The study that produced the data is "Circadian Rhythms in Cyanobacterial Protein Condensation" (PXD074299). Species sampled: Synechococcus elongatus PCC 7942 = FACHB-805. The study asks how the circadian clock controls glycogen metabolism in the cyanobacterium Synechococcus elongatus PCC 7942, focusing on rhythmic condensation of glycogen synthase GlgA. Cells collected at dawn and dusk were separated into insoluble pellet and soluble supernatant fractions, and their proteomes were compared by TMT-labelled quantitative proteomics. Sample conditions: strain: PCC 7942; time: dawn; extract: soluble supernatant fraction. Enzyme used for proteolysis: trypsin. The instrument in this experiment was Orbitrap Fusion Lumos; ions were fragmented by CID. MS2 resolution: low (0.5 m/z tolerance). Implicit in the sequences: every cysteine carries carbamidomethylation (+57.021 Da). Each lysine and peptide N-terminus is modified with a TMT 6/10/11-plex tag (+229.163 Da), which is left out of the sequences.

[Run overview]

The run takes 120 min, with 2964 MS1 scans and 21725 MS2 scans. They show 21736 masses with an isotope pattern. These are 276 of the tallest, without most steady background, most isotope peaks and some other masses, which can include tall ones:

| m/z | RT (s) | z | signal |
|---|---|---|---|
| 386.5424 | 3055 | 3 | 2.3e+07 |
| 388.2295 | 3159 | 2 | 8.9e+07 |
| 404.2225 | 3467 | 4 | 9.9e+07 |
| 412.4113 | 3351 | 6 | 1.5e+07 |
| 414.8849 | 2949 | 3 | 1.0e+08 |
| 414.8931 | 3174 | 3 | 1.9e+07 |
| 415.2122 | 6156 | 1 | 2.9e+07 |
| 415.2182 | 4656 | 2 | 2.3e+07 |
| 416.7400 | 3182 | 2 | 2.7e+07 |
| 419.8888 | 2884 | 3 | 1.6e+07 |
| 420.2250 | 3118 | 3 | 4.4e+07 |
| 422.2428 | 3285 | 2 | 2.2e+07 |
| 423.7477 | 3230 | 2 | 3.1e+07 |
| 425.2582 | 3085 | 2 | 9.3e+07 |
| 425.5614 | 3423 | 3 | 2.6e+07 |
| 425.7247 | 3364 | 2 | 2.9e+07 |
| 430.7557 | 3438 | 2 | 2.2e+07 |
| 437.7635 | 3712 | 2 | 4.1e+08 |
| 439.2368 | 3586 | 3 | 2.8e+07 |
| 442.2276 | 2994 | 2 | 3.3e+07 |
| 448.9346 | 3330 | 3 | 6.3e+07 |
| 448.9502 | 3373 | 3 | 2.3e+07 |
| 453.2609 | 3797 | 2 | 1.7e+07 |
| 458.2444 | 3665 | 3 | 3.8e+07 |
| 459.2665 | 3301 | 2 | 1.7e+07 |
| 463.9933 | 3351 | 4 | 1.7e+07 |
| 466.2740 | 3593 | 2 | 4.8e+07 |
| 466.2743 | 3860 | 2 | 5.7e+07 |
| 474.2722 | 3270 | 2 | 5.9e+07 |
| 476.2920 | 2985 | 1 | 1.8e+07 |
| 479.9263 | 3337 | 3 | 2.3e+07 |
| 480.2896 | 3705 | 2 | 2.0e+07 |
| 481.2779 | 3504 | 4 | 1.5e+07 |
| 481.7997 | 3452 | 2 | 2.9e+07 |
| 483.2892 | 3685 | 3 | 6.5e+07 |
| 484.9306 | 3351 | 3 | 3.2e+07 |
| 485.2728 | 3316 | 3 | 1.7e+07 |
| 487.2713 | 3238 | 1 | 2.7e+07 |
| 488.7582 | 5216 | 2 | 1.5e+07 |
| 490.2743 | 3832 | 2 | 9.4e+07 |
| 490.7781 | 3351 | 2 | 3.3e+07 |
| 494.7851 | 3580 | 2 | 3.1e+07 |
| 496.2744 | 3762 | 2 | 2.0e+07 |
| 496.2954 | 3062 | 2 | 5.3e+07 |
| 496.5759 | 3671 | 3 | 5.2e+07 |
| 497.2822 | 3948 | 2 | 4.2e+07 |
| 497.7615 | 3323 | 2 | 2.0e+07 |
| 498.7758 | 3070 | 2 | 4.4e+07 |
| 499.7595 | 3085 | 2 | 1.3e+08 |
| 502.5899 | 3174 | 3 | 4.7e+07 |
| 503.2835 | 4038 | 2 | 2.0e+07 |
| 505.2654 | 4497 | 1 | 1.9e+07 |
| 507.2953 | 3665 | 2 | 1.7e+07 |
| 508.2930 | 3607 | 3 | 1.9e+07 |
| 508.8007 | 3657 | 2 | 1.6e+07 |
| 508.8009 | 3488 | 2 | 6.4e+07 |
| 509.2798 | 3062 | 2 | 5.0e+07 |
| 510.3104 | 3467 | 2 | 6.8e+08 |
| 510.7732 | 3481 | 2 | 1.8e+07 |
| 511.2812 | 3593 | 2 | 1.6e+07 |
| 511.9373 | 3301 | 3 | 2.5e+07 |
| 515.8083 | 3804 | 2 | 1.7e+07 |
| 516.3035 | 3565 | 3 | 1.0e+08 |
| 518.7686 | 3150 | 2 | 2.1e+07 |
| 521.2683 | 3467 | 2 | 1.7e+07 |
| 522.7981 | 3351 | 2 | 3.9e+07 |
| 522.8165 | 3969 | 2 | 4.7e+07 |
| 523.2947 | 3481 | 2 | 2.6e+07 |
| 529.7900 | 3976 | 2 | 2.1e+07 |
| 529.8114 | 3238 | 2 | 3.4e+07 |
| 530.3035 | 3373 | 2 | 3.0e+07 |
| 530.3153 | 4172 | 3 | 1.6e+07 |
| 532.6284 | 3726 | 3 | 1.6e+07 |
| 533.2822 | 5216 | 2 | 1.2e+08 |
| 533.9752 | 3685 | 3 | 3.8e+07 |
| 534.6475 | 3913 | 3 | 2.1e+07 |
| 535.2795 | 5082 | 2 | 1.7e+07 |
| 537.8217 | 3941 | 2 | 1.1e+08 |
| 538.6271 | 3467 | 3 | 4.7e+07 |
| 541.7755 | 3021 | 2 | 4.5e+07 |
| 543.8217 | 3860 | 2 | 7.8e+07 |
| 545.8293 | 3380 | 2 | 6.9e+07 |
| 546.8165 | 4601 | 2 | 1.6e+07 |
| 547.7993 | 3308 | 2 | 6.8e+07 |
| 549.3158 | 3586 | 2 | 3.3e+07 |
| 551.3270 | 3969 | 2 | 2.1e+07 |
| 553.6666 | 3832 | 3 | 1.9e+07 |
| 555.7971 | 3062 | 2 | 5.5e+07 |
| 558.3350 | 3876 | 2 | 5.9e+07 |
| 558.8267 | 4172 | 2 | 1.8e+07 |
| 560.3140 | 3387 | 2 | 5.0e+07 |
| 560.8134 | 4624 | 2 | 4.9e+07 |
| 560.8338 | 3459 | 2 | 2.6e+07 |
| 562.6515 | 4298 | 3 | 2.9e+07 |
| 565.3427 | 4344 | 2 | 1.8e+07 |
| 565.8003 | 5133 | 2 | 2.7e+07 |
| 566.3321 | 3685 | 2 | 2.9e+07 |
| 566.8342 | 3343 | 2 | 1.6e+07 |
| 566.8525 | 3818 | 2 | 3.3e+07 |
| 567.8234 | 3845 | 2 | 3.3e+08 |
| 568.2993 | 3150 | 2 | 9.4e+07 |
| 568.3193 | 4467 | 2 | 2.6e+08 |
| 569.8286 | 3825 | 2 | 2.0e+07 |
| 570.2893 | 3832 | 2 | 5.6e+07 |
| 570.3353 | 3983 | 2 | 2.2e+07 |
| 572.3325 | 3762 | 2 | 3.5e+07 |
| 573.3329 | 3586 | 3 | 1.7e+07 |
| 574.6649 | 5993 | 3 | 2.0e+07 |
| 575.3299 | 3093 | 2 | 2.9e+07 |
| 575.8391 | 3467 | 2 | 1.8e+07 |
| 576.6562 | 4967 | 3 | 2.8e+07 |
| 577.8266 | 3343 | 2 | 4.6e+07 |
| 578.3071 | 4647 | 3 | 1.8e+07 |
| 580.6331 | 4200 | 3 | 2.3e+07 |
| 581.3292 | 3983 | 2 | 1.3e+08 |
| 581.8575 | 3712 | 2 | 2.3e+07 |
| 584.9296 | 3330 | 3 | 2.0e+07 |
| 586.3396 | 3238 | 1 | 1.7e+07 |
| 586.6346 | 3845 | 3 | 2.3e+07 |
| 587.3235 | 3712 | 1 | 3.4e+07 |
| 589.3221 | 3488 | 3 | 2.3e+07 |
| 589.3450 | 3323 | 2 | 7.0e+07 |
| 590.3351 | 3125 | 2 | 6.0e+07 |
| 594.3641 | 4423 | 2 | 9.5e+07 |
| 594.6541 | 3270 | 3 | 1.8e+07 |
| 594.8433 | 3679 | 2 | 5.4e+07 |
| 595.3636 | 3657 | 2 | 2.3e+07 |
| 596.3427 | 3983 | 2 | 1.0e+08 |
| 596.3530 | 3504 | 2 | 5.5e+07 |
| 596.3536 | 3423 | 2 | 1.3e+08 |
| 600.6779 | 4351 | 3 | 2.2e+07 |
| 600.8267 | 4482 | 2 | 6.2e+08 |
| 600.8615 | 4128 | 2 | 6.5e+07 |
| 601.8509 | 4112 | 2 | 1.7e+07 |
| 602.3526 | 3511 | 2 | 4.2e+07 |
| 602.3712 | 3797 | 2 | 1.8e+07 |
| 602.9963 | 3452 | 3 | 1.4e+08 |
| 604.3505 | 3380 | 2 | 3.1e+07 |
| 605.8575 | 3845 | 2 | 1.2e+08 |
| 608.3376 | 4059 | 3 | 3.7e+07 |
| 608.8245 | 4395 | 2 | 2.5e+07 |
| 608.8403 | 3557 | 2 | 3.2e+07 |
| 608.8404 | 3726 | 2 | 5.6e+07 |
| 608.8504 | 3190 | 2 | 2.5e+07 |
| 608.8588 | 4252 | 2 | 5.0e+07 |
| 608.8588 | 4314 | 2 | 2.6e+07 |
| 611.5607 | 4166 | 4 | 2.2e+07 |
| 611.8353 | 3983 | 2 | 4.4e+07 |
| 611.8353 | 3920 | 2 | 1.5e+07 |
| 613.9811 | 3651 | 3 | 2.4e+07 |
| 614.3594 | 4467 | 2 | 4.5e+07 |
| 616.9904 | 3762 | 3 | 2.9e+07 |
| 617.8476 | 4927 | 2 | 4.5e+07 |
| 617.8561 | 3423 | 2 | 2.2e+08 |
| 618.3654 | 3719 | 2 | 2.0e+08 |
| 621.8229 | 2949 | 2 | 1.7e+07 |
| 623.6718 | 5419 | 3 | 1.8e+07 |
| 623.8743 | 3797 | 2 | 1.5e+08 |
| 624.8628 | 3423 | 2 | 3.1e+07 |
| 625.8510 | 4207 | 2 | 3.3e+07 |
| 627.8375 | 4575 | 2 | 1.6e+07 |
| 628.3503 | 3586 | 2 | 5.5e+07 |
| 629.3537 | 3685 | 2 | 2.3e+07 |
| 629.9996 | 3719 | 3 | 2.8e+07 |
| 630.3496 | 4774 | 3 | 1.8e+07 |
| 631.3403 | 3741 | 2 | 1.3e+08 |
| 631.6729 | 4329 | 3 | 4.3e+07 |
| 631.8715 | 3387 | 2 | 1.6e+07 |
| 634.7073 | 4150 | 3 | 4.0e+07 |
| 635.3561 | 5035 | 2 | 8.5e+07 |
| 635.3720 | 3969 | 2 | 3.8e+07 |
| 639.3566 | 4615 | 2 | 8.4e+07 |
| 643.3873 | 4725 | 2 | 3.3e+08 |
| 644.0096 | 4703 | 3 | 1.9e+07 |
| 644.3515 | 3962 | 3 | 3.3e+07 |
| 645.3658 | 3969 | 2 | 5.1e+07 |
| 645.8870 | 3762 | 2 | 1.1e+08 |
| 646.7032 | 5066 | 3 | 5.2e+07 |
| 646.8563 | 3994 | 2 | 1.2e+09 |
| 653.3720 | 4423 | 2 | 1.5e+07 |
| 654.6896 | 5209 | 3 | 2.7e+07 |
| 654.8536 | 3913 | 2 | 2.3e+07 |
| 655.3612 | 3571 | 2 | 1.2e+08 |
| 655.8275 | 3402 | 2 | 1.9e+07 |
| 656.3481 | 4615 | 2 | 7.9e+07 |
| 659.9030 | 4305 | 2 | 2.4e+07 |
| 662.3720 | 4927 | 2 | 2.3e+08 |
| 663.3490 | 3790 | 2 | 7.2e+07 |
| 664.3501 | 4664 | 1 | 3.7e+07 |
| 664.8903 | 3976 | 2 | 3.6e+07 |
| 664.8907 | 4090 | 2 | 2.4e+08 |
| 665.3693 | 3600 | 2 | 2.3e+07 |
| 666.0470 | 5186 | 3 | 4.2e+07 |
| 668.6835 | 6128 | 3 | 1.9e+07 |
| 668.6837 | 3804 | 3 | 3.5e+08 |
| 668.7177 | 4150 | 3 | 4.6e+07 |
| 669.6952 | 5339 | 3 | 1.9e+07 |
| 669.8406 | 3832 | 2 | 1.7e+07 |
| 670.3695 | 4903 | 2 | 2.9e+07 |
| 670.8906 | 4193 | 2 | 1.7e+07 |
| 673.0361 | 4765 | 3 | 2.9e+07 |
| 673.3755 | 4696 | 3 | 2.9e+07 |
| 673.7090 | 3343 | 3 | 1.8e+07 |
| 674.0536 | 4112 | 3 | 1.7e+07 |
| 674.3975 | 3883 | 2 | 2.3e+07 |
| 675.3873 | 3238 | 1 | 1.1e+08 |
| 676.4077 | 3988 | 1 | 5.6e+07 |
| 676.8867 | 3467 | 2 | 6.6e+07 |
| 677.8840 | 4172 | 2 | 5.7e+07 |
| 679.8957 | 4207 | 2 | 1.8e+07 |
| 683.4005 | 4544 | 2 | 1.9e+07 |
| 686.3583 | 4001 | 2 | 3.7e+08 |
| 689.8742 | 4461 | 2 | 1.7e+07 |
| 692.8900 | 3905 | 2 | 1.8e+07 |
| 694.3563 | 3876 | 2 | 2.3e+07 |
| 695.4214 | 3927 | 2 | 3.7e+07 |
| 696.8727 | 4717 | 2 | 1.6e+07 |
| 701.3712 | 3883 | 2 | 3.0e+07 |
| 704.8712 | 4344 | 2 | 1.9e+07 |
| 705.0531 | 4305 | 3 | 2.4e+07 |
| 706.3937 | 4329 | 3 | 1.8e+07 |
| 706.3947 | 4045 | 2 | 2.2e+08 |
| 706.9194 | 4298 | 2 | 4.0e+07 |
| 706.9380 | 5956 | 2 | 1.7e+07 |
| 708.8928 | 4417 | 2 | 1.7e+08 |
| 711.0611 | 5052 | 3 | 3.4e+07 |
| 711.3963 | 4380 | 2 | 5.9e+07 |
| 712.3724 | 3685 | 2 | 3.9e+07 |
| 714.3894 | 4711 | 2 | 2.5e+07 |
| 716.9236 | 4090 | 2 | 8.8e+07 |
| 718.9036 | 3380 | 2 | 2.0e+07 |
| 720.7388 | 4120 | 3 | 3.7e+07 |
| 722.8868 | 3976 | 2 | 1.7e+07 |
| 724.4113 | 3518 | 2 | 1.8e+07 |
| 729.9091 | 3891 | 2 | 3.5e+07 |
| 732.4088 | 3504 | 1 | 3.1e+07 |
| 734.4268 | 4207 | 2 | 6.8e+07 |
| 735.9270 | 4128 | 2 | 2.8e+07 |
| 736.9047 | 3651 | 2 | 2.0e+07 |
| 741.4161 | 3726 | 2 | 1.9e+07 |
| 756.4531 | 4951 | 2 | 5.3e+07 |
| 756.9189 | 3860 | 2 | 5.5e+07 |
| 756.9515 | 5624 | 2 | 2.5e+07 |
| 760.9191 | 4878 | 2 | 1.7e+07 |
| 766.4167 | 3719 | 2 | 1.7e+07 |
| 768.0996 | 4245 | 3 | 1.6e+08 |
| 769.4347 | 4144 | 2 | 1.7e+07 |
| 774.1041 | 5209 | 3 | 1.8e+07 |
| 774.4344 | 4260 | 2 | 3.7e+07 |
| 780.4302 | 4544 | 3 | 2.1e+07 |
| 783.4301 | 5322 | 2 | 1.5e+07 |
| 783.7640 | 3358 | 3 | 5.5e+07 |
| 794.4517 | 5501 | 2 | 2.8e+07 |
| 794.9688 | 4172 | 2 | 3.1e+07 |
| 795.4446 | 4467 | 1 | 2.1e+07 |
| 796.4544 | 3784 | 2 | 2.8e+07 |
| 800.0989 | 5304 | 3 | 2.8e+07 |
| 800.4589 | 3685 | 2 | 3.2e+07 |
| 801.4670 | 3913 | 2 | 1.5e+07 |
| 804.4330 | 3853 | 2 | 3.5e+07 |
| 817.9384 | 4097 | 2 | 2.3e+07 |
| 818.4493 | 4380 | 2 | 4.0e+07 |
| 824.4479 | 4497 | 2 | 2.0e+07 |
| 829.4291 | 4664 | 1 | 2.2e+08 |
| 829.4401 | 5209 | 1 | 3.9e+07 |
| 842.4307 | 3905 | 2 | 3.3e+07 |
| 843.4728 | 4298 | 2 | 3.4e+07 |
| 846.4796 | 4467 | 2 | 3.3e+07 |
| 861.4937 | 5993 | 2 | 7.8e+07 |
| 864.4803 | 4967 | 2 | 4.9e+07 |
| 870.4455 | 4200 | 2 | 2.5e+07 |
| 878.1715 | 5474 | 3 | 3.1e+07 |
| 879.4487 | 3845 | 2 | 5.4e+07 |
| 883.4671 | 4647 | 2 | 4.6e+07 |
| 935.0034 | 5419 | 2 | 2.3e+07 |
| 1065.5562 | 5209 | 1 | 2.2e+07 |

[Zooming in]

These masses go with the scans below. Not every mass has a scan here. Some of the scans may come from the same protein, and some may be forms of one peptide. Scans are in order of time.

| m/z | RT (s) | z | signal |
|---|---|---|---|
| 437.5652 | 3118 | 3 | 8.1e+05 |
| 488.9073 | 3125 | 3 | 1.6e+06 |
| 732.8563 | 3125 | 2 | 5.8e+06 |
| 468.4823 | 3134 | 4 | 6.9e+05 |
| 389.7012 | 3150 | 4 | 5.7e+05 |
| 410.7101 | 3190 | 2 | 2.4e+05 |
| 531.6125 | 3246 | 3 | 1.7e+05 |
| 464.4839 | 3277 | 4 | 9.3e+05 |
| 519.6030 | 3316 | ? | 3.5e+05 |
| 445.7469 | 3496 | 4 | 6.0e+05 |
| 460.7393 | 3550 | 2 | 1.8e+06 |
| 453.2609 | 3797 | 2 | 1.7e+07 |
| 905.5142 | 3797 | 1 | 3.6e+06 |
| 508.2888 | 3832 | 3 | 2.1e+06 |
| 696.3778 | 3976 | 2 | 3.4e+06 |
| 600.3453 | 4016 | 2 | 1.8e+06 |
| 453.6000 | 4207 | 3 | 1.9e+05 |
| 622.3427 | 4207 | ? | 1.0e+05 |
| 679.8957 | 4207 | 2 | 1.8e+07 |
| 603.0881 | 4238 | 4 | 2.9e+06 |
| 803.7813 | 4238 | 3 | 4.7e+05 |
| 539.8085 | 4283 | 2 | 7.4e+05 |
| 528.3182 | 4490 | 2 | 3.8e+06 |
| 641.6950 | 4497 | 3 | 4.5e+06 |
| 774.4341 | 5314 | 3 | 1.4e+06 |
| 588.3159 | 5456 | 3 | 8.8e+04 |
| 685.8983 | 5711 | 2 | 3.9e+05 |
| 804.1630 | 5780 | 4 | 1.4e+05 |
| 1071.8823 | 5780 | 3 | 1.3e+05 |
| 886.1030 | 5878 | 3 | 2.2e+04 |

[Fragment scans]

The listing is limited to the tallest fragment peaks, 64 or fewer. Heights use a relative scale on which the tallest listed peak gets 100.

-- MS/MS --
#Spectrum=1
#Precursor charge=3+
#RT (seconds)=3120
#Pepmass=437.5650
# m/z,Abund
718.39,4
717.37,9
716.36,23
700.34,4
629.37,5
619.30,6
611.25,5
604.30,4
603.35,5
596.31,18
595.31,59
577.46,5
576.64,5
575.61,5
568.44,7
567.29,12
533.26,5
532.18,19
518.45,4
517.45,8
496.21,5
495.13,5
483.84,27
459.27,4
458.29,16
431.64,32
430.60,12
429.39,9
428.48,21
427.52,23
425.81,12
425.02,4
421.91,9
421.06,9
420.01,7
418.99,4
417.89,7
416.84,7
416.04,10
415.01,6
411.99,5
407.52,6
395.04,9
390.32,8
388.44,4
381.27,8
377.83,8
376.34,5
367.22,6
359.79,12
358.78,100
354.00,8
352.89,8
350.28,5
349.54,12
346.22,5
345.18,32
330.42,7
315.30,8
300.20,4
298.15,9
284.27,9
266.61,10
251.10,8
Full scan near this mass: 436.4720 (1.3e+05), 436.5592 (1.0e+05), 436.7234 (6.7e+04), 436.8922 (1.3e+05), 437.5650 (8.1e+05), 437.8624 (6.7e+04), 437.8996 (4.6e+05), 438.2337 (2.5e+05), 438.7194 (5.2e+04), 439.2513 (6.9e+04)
Peak assignments:
395.04  y3
532.18  y4
266.61  y4(2+)
619.30  y5
716.36  y6
358.78  y6(2+)
427.52  y7(2+)
483.84  y8(2+)
345.18  b1
458.29  b2
595.31  b3
298.15  b3(2+)
390.32  b5(2+)
567.29  a3
431.64  precursor-H2O(3+)
459.27  b2 M+1
533.26  y4 M+1
596.31  b3 M+1
717.37  y6 M+1
Leading candidate: DIHPSHYGR [very strong]
From: DNA-directed RNA polymerase subunit beta (rpoB, Q31N17)

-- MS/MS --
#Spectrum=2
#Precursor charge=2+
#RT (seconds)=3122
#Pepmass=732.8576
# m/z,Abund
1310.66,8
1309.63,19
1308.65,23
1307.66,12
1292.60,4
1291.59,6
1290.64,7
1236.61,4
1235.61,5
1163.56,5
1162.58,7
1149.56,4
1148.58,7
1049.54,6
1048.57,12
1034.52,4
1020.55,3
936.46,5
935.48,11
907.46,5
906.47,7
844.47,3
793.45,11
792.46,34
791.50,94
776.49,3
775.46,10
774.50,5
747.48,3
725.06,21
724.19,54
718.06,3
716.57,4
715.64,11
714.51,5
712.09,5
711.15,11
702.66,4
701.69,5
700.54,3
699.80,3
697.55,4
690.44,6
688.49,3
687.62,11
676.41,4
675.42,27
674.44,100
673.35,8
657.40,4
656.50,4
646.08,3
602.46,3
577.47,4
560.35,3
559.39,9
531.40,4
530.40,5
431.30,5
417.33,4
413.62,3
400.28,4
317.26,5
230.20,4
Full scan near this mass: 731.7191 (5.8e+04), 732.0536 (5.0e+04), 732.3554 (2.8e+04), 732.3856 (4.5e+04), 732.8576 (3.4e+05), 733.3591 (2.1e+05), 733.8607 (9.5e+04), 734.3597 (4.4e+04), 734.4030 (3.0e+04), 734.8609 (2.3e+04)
Peak assignments:
417.33  y3
530.40  y4
690.44  y5
791.50  y6
906.47  y7
1034.52  y8
1148.58  y9
317.26  b1
431.30  b2
559.39  b3
674.44  b4
775.46  b5
935.48  b6
1048.57  b7
1162.58  b8
1290.64  b9
400.28  y3-NH3
673.35  y5-NH3
774.50  y6-NH3
656.50  b4-H2O
747.48  a5
1020.55  a7
724.19  precursor-H2O(2+)
560.35  b3 M+1
675.42  b4 M+1
776.49  b5 M+1
792.46  y6 M+1
936.46  b6 M+1
1049.54  b7 M+1
1149.56  y9 M+1
1163.56  b8 M+1
1291.59  b9 M+1
Leading candidate: SNQDTCLNQR [very strong]
From: DNA-directed RNA polymerase subunit beta (rpoB, Q31N17)

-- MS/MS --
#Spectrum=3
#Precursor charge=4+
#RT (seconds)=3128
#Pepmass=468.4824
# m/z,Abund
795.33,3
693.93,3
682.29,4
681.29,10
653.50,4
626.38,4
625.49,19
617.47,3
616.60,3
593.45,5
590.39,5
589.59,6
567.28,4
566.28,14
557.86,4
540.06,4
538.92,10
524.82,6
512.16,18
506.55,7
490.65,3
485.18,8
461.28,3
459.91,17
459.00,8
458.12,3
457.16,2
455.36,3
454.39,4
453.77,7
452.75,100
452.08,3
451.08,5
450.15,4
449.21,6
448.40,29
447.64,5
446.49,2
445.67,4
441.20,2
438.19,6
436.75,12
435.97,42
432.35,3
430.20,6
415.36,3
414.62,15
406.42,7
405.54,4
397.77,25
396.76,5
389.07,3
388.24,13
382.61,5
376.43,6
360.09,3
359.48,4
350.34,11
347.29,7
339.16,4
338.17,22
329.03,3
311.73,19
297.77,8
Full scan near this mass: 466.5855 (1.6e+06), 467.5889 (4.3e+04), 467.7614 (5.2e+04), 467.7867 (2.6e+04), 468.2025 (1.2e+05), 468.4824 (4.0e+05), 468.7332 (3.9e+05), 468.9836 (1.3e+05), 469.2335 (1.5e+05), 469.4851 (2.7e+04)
Peak assignments:
338.17  y2
566.28  y4
681.29  y5
795.33  y6
625.49  y10(2+)
388.24  b2
485.18  b3
538.92  b8(2+)
397.77  b9(3+)
435.97  b10(3+)
512.16  b12(3+)
311.73  b4(2+) or y7(3+)
389.07  b2 M+1
567.28  y4 M+1
682.29  y5 M+1
Leading candidate: SAPHAVM(ox)HNDVEYR [very strong]
From: Xaa-Pro aminopeptidase (Synpcc7942_0075, Q31S62)

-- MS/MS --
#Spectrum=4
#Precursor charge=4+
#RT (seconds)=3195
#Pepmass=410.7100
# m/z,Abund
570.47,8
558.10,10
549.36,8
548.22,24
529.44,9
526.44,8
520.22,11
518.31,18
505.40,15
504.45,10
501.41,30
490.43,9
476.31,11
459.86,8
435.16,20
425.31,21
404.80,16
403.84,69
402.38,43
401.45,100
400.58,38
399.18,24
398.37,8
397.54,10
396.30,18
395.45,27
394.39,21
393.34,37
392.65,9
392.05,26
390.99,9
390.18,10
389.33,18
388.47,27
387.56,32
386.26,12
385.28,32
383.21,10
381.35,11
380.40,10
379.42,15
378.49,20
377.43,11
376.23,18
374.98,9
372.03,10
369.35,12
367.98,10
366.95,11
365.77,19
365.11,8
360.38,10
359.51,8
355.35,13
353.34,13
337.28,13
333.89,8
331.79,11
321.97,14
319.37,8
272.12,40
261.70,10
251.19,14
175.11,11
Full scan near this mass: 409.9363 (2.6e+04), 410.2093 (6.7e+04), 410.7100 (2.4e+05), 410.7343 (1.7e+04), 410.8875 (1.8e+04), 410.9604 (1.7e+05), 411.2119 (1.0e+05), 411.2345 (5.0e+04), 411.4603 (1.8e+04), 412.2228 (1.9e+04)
Peak assignments: nothing assigned
Leading candidate: unknown

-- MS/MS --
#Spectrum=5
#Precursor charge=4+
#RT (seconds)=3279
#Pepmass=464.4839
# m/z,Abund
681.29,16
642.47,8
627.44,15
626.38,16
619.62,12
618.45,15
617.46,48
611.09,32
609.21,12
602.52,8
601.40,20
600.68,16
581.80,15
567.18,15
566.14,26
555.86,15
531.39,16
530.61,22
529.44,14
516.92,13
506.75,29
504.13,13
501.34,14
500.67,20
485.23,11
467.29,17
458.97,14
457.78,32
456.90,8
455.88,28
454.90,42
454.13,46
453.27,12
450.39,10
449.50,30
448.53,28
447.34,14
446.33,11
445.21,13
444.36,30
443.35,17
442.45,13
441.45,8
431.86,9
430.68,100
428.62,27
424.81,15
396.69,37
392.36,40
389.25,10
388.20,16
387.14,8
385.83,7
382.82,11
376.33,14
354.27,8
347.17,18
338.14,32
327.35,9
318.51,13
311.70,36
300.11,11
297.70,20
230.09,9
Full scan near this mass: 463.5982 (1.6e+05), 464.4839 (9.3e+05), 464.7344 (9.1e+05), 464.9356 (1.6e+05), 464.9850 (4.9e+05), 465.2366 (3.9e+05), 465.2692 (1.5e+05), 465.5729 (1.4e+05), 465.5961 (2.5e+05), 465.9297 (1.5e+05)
Compared with scan 3, the neutral mass is about 15.99 Da lighter. The peaks in common include that scan's b2, b3, y2, y4 and y5. Shifted by that mass, divided by the ion's charge: that scan's b9(3+) to 392.36, b10(3+) to 430.68, y10(2+) to 617.46.
Peak assignments:
338.14  y2
566.14  y4
681.29  y5
581.80  y9(2+)
617.46  y10(2+)
388.20  b2
485.23  b3
396.69  b6(2+)
392.36  b9(3+)
430.68  b10(3+)
311.70  b4(2+) or y7(3+)
457.78  y11(3+) or y7-H2O(2+)
467.29  y3 or b3-H2O
Leading candidate: SAPHAVMHNDVEYR [very strong]
From: Xaa-Pro aminopeptidase (Synpcc7942_0075, Q31S62)

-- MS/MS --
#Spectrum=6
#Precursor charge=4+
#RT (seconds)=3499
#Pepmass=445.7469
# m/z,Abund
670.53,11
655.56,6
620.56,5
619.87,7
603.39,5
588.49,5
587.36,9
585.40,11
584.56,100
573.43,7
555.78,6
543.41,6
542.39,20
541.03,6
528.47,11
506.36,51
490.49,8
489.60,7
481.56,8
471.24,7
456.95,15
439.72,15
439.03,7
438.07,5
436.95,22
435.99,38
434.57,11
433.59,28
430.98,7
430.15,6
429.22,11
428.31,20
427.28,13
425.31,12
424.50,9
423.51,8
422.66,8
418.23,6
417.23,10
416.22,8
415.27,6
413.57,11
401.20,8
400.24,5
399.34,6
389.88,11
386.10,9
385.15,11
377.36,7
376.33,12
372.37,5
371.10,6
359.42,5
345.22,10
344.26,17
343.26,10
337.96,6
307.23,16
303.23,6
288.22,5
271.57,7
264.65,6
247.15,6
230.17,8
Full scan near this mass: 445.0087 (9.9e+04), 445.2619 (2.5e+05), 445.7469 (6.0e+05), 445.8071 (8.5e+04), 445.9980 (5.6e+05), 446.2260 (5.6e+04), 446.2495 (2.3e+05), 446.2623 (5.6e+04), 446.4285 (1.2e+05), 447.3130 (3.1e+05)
Peak assignments:
456.95  y7(2+)
506.36  y8(2+)
584.56  y10(2+)
343.26  b1
471.24  b2
542.39  b3
670.53  b5
543.41  b3 M+1
Leading candidate: LQAAGVVN(deam)DRDVHR [strong]
From: Uncharacterized protein (Synpcc7942_1281, Q31NQ8)

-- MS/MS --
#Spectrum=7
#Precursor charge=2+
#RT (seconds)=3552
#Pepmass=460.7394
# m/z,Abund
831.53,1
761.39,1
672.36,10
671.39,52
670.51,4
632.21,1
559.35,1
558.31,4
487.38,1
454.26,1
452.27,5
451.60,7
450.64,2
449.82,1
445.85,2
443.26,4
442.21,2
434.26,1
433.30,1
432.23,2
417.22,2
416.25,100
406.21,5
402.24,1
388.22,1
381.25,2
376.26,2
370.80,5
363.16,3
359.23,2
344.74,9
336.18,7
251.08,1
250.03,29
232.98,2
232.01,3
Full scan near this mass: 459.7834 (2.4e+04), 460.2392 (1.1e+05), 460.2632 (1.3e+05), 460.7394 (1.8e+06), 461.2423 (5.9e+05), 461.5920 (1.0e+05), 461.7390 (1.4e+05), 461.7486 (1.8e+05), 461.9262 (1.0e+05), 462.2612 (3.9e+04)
Peak assignments: nothing assigned
Leading candidate: not identified

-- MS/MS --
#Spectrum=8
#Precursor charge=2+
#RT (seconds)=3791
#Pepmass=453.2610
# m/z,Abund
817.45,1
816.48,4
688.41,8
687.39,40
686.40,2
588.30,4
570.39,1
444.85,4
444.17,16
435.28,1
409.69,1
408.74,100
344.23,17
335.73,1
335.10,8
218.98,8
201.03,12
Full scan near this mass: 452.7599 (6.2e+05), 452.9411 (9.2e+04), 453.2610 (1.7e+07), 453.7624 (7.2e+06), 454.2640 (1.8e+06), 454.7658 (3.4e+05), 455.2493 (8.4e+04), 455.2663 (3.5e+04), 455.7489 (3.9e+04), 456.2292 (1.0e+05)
Peak assignments:
218.98  y2
588.30  b4
687.39  b5
816.48  b6
201.03  y2-H2O
570.39  b4-H2O
444.17  precursor-H2O(2+)
688.41  b5 M+1
817.45  b6 M+1
Leading candidate: ALSSVEA [very strong]
From: Iron stress-induced chlorophyll-binding protein (isiA, P15347)

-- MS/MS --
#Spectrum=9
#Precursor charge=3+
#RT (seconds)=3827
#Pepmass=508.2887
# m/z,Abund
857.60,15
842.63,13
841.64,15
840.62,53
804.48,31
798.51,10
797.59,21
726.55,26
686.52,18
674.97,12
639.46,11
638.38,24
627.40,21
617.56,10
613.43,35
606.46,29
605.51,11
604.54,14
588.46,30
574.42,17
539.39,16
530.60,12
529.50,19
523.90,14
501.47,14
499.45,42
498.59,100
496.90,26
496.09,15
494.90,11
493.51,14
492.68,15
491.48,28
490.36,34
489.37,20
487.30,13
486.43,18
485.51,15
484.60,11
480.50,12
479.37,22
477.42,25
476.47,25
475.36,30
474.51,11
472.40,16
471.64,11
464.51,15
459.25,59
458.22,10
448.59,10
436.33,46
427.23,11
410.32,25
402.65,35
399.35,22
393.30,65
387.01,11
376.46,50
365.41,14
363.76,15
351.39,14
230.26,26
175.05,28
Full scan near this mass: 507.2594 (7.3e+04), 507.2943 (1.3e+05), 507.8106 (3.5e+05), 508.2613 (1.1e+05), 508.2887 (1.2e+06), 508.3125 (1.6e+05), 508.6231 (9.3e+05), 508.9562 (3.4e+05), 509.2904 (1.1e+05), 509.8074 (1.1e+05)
Peak assignments:
175.05  y1
427.23  y3
498.59  y4
627.40  y5
613.43  b4
617.56  b10(2+)
674.97  b11(2+)
399.35  y7(2+) or b6(2+)
726.55  b5 or y6
797.59  b6 or y7
499.45  y4 M+1
Leading candidate: QAIAIAVEAHDR [strong] or YDPQAIETK [very weak]
The evidence is split between these peptides.
From: Xaa-Pro aminopeptidase (Synpcc7942_0075, Q31S62)

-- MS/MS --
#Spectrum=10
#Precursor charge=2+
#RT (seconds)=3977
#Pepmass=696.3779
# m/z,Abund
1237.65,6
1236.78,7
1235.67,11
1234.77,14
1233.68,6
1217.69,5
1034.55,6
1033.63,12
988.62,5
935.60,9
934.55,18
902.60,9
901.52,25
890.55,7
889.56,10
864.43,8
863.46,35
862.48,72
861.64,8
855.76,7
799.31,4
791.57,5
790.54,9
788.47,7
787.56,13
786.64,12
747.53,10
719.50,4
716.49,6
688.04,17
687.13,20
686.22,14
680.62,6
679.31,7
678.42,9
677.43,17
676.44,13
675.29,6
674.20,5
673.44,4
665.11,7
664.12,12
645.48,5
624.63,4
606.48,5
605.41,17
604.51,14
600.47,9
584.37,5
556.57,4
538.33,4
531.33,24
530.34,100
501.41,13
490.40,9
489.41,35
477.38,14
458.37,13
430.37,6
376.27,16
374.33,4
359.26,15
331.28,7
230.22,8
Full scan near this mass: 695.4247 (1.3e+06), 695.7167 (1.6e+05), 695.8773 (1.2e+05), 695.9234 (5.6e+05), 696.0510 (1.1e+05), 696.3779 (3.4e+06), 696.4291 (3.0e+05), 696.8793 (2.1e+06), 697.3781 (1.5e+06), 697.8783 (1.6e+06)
Peak assignments:
530.34  y5
645.48  y6
716.49  y7
787.56  y8
934.55  y9
1033.63  y10
359.26  b1
458.37  b2
605.41  b3
676.44  b4
747.53  b5
862.48  b6
1217.69  b10
901.52  b7-H2O
331.28  a1
430.37  a2
719.50  a5
531.33  y5 M+1
606.48  b3 M+1
788.47  y8 M+1
863.46  b6 M+1
902.60  b7-H2O M+1
935.60  y9 M+1
1034.55  y10 M+1
Leading candidate: EVFAADGANLR [very strong]
From: Probable ferredoxin (Synpcc7942_0698, Q31QD9)

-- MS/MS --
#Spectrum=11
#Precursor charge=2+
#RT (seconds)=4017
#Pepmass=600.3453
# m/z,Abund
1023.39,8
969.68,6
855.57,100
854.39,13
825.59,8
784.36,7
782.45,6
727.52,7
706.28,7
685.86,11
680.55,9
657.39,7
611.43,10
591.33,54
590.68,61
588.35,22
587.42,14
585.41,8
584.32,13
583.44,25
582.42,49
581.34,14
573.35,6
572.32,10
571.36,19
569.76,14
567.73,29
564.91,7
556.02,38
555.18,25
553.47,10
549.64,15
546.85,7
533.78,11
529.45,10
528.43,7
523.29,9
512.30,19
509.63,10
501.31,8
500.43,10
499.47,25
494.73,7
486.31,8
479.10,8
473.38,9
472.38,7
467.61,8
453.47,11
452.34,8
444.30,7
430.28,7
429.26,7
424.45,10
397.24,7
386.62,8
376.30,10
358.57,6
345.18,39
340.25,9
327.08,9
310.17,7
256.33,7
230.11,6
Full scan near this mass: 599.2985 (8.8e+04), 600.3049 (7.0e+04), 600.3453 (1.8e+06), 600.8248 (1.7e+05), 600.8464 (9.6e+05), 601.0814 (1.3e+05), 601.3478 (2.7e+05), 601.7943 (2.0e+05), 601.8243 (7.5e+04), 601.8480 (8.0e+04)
Peak assignments:
345.18  y4
473.38  y5
499.47  b3
727.52  b5
855.57  b6
230.11  y3-H2O
591.33  precursor-H2O(2+)
500.43  b3 M+1
Leading candidate: GVLEVQPASA [very strong]
From: EfeO-type cupredoxin-like domain-containing protein (Synpcc7942_1569, Q31MX0)

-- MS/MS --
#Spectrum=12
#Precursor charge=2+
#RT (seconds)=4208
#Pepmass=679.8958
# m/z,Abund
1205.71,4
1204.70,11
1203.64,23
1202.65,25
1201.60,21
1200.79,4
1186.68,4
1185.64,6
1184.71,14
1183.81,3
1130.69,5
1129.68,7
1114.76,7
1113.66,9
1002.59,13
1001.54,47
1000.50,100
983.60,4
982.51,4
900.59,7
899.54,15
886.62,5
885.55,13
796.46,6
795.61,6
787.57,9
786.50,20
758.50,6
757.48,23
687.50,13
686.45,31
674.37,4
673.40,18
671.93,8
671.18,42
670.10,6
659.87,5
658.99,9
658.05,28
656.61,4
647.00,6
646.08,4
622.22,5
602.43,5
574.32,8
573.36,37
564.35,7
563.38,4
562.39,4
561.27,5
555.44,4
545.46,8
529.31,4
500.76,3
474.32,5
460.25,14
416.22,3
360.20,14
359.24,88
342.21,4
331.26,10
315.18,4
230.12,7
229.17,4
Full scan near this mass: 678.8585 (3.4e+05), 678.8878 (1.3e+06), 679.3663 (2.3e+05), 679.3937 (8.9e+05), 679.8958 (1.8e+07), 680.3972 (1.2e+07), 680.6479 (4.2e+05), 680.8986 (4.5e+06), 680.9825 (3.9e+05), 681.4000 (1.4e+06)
Peak assignments:
474.32  y4
602.43  y5
673.40  y6
786.50  y7
899.54  y8
1000.50  y9
460.25  b2
573.36  b3
686.45  b4
757.48  b5
885.55  b6
1113.66  b8
1184.71  b9
229.17  y2-NH3
342.21  y3-NH3
555.44  b3-H2O
331.26  a1
545.46  a3
359.24  y3 or b1
671.18  precursor-H2O(2+)
574.32  b3 M+1
674.37  y6 M+1
687.50  b4 M+1
758.50  b5 M+1
787.57  y7 M+1
886.62  b6 M+1
900.59  y8 M+1
1001.54  y9 M+1
1114.76  b8 M+1
1185.64  b9 M+1
Leading candidate: ETLIAQDLAR [very strong]
From: Probable ferredoxin (Synpcc7942_0698, Q31QD9)

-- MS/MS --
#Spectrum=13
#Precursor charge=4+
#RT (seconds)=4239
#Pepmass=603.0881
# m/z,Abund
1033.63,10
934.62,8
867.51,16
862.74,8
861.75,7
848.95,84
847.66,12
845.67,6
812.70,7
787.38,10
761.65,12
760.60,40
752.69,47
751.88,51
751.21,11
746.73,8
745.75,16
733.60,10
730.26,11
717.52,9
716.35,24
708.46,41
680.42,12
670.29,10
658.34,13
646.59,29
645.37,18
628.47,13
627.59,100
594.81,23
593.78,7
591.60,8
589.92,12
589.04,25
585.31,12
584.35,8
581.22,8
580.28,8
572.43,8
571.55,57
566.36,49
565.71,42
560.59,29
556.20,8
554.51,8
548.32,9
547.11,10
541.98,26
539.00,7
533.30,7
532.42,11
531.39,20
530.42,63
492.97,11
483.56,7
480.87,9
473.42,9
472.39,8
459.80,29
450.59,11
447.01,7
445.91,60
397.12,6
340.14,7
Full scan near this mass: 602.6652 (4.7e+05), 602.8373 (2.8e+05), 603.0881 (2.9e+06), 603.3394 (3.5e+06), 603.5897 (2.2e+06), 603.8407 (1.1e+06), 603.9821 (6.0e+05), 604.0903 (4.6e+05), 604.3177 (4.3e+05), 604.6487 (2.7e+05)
Relative to scan 10, this peptide measures about 1017.58 Da heavier. Recurring here: scan 10's y5, y6, y7, y8, y9 and y10.
Peak assignments:
473.42  y4
530.42  y5
645.37  y6
716.35  y7
787.38  y8
934.62  y9
1033.63  y10
760.60  y12(2+)
445.91  b5(2+)
492.97  b8(3+)
541.98  b9(3+)
847.66  b10(2+)
565.71  b10(3+)
627.59  b12(3+)
670.29  b14(3+)
708.46  b15(3+)
472.39  b2-H2O
589.04  y14(3+) or b11(3+)
646.59  b3 or b13(3+)
531.39  y5 M+1
717.52  y7 M+1
Leading candidate: FIREDKEVFAADGANLR [very strong]
From: Probable ferredoxin (Synpcc7942_0698, Q31QD9)

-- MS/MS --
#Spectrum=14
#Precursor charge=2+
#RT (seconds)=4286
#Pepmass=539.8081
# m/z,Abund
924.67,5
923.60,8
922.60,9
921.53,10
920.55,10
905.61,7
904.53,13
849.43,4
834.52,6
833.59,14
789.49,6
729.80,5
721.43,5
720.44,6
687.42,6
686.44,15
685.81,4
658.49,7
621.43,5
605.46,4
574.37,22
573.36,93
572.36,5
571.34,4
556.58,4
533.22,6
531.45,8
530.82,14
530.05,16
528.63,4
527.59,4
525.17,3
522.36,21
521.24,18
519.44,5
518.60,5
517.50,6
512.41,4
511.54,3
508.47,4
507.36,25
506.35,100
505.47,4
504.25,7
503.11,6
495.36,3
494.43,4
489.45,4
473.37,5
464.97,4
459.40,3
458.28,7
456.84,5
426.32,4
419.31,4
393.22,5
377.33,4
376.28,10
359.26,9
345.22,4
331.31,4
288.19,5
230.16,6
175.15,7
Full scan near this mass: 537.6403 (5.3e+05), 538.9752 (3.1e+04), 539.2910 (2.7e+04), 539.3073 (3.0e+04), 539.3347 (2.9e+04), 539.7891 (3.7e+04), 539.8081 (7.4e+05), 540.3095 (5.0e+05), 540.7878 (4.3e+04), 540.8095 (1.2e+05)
Peak assignments:
175.15  y1
393.22  y3
506.35  y4
621.43  y5
720.44  y6
359.26  b1
458.28  b2
573.36  b3
686.44  b4
833.59  b5
904.53  b6
376.28  y3-NH3
331.31  a1
658.49  a4
507.36  y4 M+1
574.37  b3 M+1
687.42  b4 M+1
834.52  b5 M+1
905.61  b6 M+1
Leading candidate: EVDIFAR [very strong]
From: Diguanylate cyclase (GGDEF domain) with PAS/PAC sensor (Synpcc7942_1811, Q31M78)

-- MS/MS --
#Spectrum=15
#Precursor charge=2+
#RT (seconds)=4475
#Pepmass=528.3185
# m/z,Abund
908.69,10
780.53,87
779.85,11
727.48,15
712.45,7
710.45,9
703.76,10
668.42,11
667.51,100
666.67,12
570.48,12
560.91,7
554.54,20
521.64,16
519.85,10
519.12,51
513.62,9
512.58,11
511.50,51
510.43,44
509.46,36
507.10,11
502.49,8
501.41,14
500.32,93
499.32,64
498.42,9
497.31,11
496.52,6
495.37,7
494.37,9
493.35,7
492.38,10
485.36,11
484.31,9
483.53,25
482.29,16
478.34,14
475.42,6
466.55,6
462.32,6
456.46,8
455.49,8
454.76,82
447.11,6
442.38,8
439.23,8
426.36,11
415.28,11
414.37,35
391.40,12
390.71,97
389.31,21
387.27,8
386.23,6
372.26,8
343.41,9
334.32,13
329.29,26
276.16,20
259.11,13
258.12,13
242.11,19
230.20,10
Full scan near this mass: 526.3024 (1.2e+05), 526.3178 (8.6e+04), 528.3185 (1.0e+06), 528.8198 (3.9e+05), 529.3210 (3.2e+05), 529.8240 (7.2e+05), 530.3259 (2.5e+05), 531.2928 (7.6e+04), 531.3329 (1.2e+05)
Peak assignments:
276.16  y2
389.31  y3
727.48  y6
329.29  b1
426.36  b2
554.54  b3
667.51  b4
780.53  b5
908.69  b6
372.26  y3-NH3
485.36  y4-NH3
710.45  y6-NH3
519.12  precursor-H2O(2+)
668.42  b4 M+1
Leading candidate: VPQILQE [very strong]
From: Aspartyl/glutamyl-tRNA(Asn/Gln) amidotransferase subunit C (gatC, Q31KR7)

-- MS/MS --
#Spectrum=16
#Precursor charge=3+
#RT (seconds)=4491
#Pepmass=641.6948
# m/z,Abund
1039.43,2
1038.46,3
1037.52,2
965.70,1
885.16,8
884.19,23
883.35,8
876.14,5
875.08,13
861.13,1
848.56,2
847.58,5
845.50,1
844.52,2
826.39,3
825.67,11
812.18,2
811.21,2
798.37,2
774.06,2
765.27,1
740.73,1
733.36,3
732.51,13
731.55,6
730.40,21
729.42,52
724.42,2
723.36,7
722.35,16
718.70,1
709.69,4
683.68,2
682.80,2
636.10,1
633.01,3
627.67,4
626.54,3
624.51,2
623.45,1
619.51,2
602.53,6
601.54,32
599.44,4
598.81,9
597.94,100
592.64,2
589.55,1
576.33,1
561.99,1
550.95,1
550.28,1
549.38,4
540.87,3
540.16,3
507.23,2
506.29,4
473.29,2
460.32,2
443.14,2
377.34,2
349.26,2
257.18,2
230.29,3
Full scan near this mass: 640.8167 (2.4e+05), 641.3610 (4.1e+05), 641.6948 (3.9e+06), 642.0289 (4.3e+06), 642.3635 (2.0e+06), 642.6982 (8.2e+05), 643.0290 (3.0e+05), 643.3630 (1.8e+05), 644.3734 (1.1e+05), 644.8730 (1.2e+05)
Peak assignments:
729.42  y6
601.54  y8(2+)
709.69  y10(2+)
774.06  y11(2+)
506.29  b2
722.35  b4
597.94  b6(2+)
626.54  b7(2+)
732.51  b9(2+)
825.67  b10(2+)
875.08  b11(2+)
507.23  b2 M+1
723.36  b4 M+1
730.40  y6 M+1
Leading candidate: FETDKN(deam)GLVWVR [very strong]
From: DNA-directed RNA polymerase subunit beta (rpoB, Q31N17)

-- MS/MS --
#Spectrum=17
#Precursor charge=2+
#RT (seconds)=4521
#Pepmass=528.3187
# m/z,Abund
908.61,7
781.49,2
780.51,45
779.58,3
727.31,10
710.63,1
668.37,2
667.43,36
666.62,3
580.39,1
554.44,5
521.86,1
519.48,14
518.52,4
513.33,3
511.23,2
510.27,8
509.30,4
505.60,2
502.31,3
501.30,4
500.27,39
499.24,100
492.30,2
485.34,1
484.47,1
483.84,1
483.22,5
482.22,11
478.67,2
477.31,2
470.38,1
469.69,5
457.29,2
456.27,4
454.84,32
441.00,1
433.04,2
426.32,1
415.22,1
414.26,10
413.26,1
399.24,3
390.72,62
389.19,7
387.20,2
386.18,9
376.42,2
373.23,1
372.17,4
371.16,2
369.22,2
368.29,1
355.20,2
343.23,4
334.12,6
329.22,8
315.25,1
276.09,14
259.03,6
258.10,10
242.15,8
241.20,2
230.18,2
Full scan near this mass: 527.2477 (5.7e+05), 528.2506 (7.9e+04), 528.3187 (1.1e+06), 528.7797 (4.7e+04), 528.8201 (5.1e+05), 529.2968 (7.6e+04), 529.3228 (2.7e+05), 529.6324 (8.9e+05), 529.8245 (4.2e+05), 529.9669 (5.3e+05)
Same precursor as scan 15. The peaks in common include scan 15's b1, b3, b4, b5, b6, y2, y3 and y6.
Peak assignments:
276.09  y2
389.19  y3
727.31  y6
329.22  b1
554.44  b3
667.43  b4
780.51  b5
908.61  b6
258.10  y2-H2O
372.17  y3-NH3
519.48  precursor-H2O(2+)
373.23  y3-NH3 M+1
668.37  b4 M+1
781.49  b5 M+1
Leading candidate: VPQILQE [very strong]
From: Aspartyl/glutamyl-tRNA(Asn/Gln) amidotransferase subunit C (gatC, Q31KR7)

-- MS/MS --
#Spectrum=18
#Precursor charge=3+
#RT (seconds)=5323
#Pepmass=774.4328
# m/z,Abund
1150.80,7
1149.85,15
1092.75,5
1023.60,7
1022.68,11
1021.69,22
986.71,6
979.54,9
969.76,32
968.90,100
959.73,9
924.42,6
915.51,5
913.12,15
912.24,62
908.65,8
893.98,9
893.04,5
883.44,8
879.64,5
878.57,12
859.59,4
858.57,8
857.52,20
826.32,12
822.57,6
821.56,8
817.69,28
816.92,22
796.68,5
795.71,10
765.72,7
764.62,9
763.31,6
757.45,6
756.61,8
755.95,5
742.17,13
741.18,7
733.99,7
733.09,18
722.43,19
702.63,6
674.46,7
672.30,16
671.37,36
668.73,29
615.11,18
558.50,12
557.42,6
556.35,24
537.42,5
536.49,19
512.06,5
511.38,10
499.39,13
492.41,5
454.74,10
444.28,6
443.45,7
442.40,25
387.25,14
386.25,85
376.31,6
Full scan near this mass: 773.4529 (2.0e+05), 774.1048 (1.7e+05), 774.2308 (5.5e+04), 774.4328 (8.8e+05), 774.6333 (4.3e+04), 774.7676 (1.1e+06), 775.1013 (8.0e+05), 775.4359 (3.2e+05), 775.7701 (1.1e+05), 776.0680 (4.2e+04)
Peak assignments:
386.25  y3
499.39  y4
556.35  y5
671.37  y6
857.52  y8
442.40  b2
908.65  b6
1021.69  b7
1149.85  b8
668.73  b9(2+)
733.09  b10(2+)
826.32  b12(2+)
912.24  b14(2+)
968.90  b15(2+)
959.73  b15-H2O(2+)
511.38  a3
387.25  y3 M+1
443.45  b2 M+1
557.42  y5 M+1
672.30  y6 M+1
858.57  y8 M+1
1022.68  b7 M+1
1150.80  b8 M+1
Leading candidate: LVPQQLIQWESVDGLPNR [very strong]
From: Coenzyme Q-binding protein COQ10 START domain-containing protein (Synpcc7942_1511, Q31N28)

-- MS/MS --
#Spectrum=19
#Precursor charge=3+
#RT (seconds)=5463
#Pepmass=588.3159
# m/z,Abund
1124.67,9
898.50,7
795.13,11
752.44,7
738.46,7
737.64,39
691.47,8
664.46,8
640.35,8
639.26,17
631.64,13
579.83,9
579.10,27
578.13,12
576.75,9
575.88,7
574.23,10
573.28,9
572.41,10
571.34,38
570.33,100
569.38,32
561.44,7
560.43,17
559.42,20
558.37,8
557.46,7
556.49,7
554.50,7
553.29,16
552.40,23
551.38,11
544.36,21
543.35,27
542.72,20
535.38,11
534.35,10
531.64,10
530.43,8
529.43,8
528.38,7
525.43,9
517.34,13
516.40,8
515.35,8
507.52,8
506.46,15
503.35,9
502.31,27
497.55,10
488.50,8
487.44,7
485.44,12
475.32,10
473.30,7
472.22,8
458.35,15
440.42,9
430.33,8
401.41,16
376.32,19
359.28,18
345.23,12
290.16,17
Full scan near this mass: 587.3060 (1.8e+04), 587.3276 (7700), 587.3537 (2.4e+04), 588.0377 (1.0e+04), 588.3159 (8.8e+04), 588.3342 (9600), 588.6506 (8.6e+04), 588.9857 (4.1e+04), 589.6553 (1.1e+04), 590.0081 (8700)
Peak assignments:
290.16  y2
502.31  y4
639.26  y5
752.44  y6
430.33  b2
517.34  b3
664.46  b4
898.50  b6
506.46  b7(2+)
1124.67  b8
631.64  b9(2+)
737.64  b11(2+)
795.13  b12(2+)
503.35  y4 M+1
640.35  y5 M+1
Leading candidate: ISSFFSLLHPDDR [very strong]
From: Diguanylate cyclase (GGDEF domain) with PAS/PAC sensor (Synpcc7942_1811, Q31M78)

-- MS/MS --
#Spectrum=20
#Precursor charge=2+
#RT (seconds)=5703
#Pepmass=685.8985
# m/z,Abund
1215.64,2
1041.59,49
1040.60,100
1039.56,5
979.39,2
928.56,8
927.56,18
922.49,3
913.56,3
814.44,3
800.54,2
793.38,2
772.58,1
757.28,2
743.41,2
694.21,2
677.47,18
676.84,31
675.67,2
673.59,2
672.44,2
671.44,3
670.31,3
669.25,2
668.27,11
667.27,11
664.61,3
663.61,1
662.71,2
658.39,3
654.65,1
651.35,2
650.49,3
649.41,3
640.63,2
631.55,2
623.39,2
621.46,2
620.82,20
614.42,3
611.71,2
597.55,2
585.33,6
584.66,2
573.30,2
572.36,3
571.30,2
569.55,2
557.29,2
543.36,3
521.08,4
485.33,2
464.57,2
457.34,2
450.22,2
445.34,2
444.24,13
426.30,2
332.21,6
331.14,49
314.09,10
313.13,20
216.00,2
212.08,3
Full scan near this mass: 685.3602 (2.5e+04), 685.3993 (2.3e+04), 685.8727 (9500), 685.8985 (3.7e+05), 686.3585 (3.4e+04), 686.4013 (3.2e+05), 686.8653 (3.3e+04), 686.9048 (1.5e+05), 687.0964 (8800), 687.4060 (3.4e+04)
Peak assignments:
331.14  y3
444.24  y4
557.29  y5
614.42  b3
814.44  b5
927.56  b6
1040.60  b7
313.13  y3-H2O
676.84  precursor-H2O(2+)
445.34  y4 M+1
928.56  b6 M+1
1041.59  b7 M+1
Leading candidate: VWVEALLPNT [very strong]
From: Exonuclease (Synpcc7942_0251, Q31RN6)

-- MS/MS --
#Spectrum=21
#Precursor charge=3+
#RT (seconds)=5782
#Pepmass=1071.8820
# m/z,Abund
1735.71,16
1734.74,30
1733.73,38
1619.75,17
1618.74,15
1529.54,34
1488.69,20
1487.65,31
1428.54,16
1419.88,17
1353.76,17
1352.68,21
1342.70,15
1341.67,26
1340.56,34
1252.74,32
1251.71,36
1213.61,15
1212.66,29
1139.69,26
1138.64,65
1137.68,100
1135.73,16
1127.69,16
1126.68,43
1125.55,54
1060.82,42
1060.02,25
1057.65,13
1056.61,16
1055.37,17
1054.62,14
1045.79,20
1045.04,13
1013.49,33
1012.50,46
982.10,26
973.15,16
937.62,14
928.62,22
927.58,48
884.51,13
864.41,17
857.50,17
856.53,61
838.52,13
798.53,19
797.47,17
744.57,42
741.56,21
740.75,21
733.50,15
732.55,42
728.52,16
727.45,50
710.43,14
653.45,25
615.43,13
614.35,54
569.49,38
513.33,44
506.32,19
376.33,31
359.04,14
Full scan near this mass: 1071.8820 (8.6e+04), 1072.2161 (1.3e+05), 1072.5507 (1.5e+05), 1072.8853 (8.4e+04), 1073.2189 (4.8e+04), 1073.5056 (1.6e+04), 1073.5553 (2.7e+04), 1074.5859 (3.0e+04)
Peak assignments:
376.33  y1
513.33  y2
614.35  y3
727.45  y4
856.53  y5
927.58  y6
1137.68  y8
569.49  y8(2+)
1251.71  y9
1352.68  y10
798.53  y12(2+)
864.41  y13(2+)
937.62  y14(2+)
1045.04  y16(2+)
1428.54  y23(2+)
506.32  b2
653.45  b3
797.47  b5
884.51  b6
1012.50  b7
1125.55  b8
1212.66  b9
1340.56  b10
1487.65  b11
1618.74  b12
1733.73  b13
982.10  b15(2+)
838.52  y5-H2O
973.15  b15-H2O(2+)
710.43  b4 or y4-NH3
615.43  y3 M+1
728.52  y4 M+1
857.50  y5 M+1
928.62  y6 M+1
1013.49  b7 M+1
1126.68  b8 M+1
1138.64  y8 M+1
1213.61  b9 M+1
1341.67  b10 M+1
1353.76  y10 M+1
1488.69  b11 M+1
1619.75  b12 M+1
1734.74  b13 M+1
Leading candidate: EFFGSSQLSQFMDQTNPLAELTHK [very strong]
From: DNA-directed RNA polymerase subunit beta (rpoB, Q31N17)

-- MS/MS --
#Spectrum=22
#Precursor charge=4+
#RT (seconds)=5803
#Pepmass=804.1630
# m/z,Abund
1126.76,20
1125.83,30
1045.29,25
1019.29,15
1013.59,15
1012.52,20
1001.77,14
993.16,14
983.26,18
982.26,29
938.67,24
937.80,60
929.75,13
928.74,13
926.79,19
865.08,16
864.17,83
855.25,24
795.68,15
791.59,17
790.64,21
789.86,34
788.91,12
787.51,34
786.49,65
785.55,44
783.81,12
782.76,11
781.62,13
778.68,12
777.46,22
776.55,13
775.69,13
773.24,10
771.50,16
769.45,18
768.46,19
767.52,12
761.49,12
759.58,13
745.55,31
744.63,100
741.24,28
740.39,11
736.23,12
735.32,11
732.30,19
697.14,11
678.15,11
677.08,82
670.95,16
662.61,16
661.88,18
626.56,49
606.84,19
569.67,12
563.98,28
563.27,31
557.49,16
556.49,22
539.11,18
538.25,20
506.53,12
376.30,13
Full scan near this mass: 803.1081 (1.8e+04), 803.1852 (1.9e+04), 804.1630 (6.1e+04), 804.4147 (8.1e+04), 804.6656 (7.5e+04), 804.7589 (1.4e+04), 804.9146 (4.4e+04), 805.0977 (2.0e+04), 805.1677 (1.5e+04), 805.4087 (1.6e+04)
The same neutral mass as scan 21, in a different charge state and at about the same time. Shared peaks include scan 21's b7, b15(2+), y1, y13(2+), y14(2+) and y16(2+).
Peak assignments:
376.30  y1
626.56  y9(2+)
677.08  y10(2+)
864.17  y13(2+)
937.80  y14(2+)
1001.77  y15(2+)
1045.29  y16(2+)
1012.52  b7
982.26  b15(2+)
1013.59  b7 M+1
Leading candidate: EFFGSSQLSQFMDQTNPLAELTHK [very strong]
From: DNA-directed RNA polymerase subunit beta (rpoB, Q31N17)

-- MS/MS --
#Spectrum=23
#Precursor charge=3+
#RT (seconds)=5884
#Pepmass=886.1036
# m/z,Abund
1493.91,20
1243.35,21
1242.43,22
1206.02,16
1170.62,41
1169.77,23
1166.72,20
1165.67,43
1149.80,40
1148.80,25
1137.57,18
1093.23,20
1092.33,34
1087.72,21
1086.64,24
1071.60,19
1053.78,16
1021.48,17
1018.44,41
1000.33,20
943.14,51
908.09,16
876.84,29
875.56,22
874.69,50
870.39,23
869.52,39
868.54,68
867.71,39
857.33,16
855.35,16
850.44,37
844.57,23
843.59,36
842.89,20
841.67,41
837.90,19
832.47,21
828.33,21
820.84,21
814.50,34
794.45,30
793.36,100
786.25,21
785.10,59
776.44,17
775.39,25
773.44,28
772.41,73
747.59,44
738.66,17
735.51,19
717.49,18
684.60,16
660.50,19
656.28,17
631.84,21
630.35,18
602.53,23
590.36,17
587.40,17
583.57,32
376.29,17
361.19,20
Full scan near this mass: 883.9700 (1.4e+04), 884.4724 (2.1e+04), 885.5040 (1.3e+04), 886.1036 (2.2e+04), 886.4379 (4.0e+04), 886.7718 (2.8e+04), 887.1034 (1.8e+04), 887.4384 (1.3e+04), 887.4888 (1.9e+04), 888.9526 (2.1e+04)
Peak assignments:
361.19  y3
587.40  y5
772.41  y7
843.59  y8
1086.64  y10
590.36  b3
775.39  b5
874.69  b6
1021.48  b7
814.50  b12(2+)
943.14  b14(2+)
1092.33  b17(2+)
1148.80  b18(2+)
1206.02  b19(2+)
630.35  b4-NH3
773.44  y7 M+1
844.57  y8 M+1
875.56  b6 M+1
1087.72  y10 M+1
Leading candidate: M(ox)NVGQVFECM(ox)LGWAGQLLDAR [strong]
From: DNA-directed RNA polymerase subunit beta (rpoB, Q31N17)

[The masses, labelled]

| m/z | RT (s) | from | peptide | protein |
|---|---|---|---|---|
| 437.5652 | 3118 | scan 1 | DIHPSHYGR | rpoB |
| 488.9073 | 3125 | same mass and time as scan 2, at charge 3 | SNQDTCLNQR | rpoB |
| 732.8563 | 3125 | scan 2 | SNQDTCLNQR | rpoB |
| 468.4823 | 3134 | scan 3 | SAPHAVM(ox)HNDVEYR | Xaa-Pro aminopeptidase (Q31S62) |
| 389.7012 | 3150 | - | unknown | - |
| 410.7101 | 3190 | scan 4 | unknown | - |
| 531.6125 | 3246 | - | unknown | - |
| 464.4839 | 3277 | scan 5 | SAPHAVMHNDVEYR | Xaa-Pro aminopeptidase (Q31S62) |
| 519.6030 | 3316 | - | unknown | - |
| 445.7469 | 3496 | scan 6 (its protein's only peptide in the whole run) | LQAAGVVN(deam)DRDVHR | Uncharacterized protein (Q31NQ8) (rests on one peptide) |
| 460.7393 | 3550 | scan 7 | unknown | - |
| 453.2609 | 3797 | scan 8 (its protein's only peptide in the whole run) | ALSSVEA | isiA (rests on one peptide) |
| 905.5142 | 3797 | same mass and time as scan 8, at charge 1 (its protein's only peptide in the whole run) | ALSSVEA | isiA (rests on one peptide) |
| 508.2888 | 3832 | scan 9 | QAIAIAVEAHDR | Xaa-Pro aminopeptidase (Q31S62) |
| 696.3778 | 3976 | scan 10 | EVFAADGANLR | Probable ferredoxin (Q31QD9) |
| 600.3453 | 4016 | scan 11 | GVLEVQPASA | EfeO-type cupredoxin-like domain-containing protein (Q31MX0) |
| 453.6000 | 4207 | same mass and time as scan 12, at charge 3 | ETLIAQDLAR | Probable ferredoxin (Q31QD9) |
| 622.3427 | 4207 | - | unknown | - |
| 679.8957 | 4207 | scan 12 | ETLIAQDLAR | Probable ferredoxin (Q31QD9) |
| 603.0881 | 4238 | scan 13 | FIREDKEVFAADGANLR | Probable ferredoxin (Q31QD9) |
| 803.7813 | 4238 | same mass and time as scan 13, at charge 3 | FIREDKEVFAADGANLR | Probable ferredoxin (Q31QD9) |
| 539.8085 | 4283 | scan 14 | EVDIFAR | Diguanylate cyclase (GGDEF domain) with PAS/PAC sensor (Q31M78) |
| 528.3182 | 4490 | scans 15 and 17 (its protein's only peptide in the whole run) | VPQILQE | gatC (rests on one peptide) |
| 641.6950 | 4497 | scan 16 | FETDKN(deam)GLVWVR | rpoB |
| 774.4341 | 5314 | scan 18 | LVPQQLIQWESVDGLPNR | Coenzyme Q-binding protein COQ10 START domain-containing protein (Q31N28) |
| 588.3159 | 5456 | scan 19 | ISSFFSLLHPDDR | Diguanylate cyclase (GGDEF domain) with PAS/PAC sensor (Q31M78) |
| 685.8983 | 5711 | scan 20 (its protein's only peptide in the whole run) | VWVEALLPNT | Exonuclease (Q31RN6) (rests on one peptide) |
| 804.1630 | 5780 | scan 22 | EFFGSSQLSQFMDQTNPLAELTHK | rpoB |
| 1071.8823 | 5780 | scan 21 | EFFGSSQLSQFMDQTNPLAELTHK | rpoB |
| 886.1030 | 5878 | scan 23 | M(ox)NVGQVFECM(ox)LGWAGQLLDAR | rpoB |

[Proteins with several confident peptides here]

- Scans 1, 2, 16, 21, 22 and 23: 5 peptides of DNA-directed RNA polymerase subunit beta (rpoB, Q31N17). These scans cover residues 162-173, 365-388, 410-418, 615-624 and 863-883 of its 1100 residues.
- Scans 3, 5 and 9: 2 peptides of Xaa-Pro aminopeptidase (Synpcc7942_0075, Q31S62). These scans cover residues 28-41 and 183-194 of its 437 residues.
- Scans 10, 12 and 13: 3 peptides of Probable ferredoxin (Synpcc7942_0698, Q31QD9). These scans cover residues 6-22 and 106-115 of its 144 residues.
- Scans 14 and 19: 2 peptides of Diguanylate cyclase (GGDEF domain) with PAS/PAC sensor (Synpcc7942_1811, Q31M78). These scans cover residues 392-404 and 938-944 of its 1037 residues.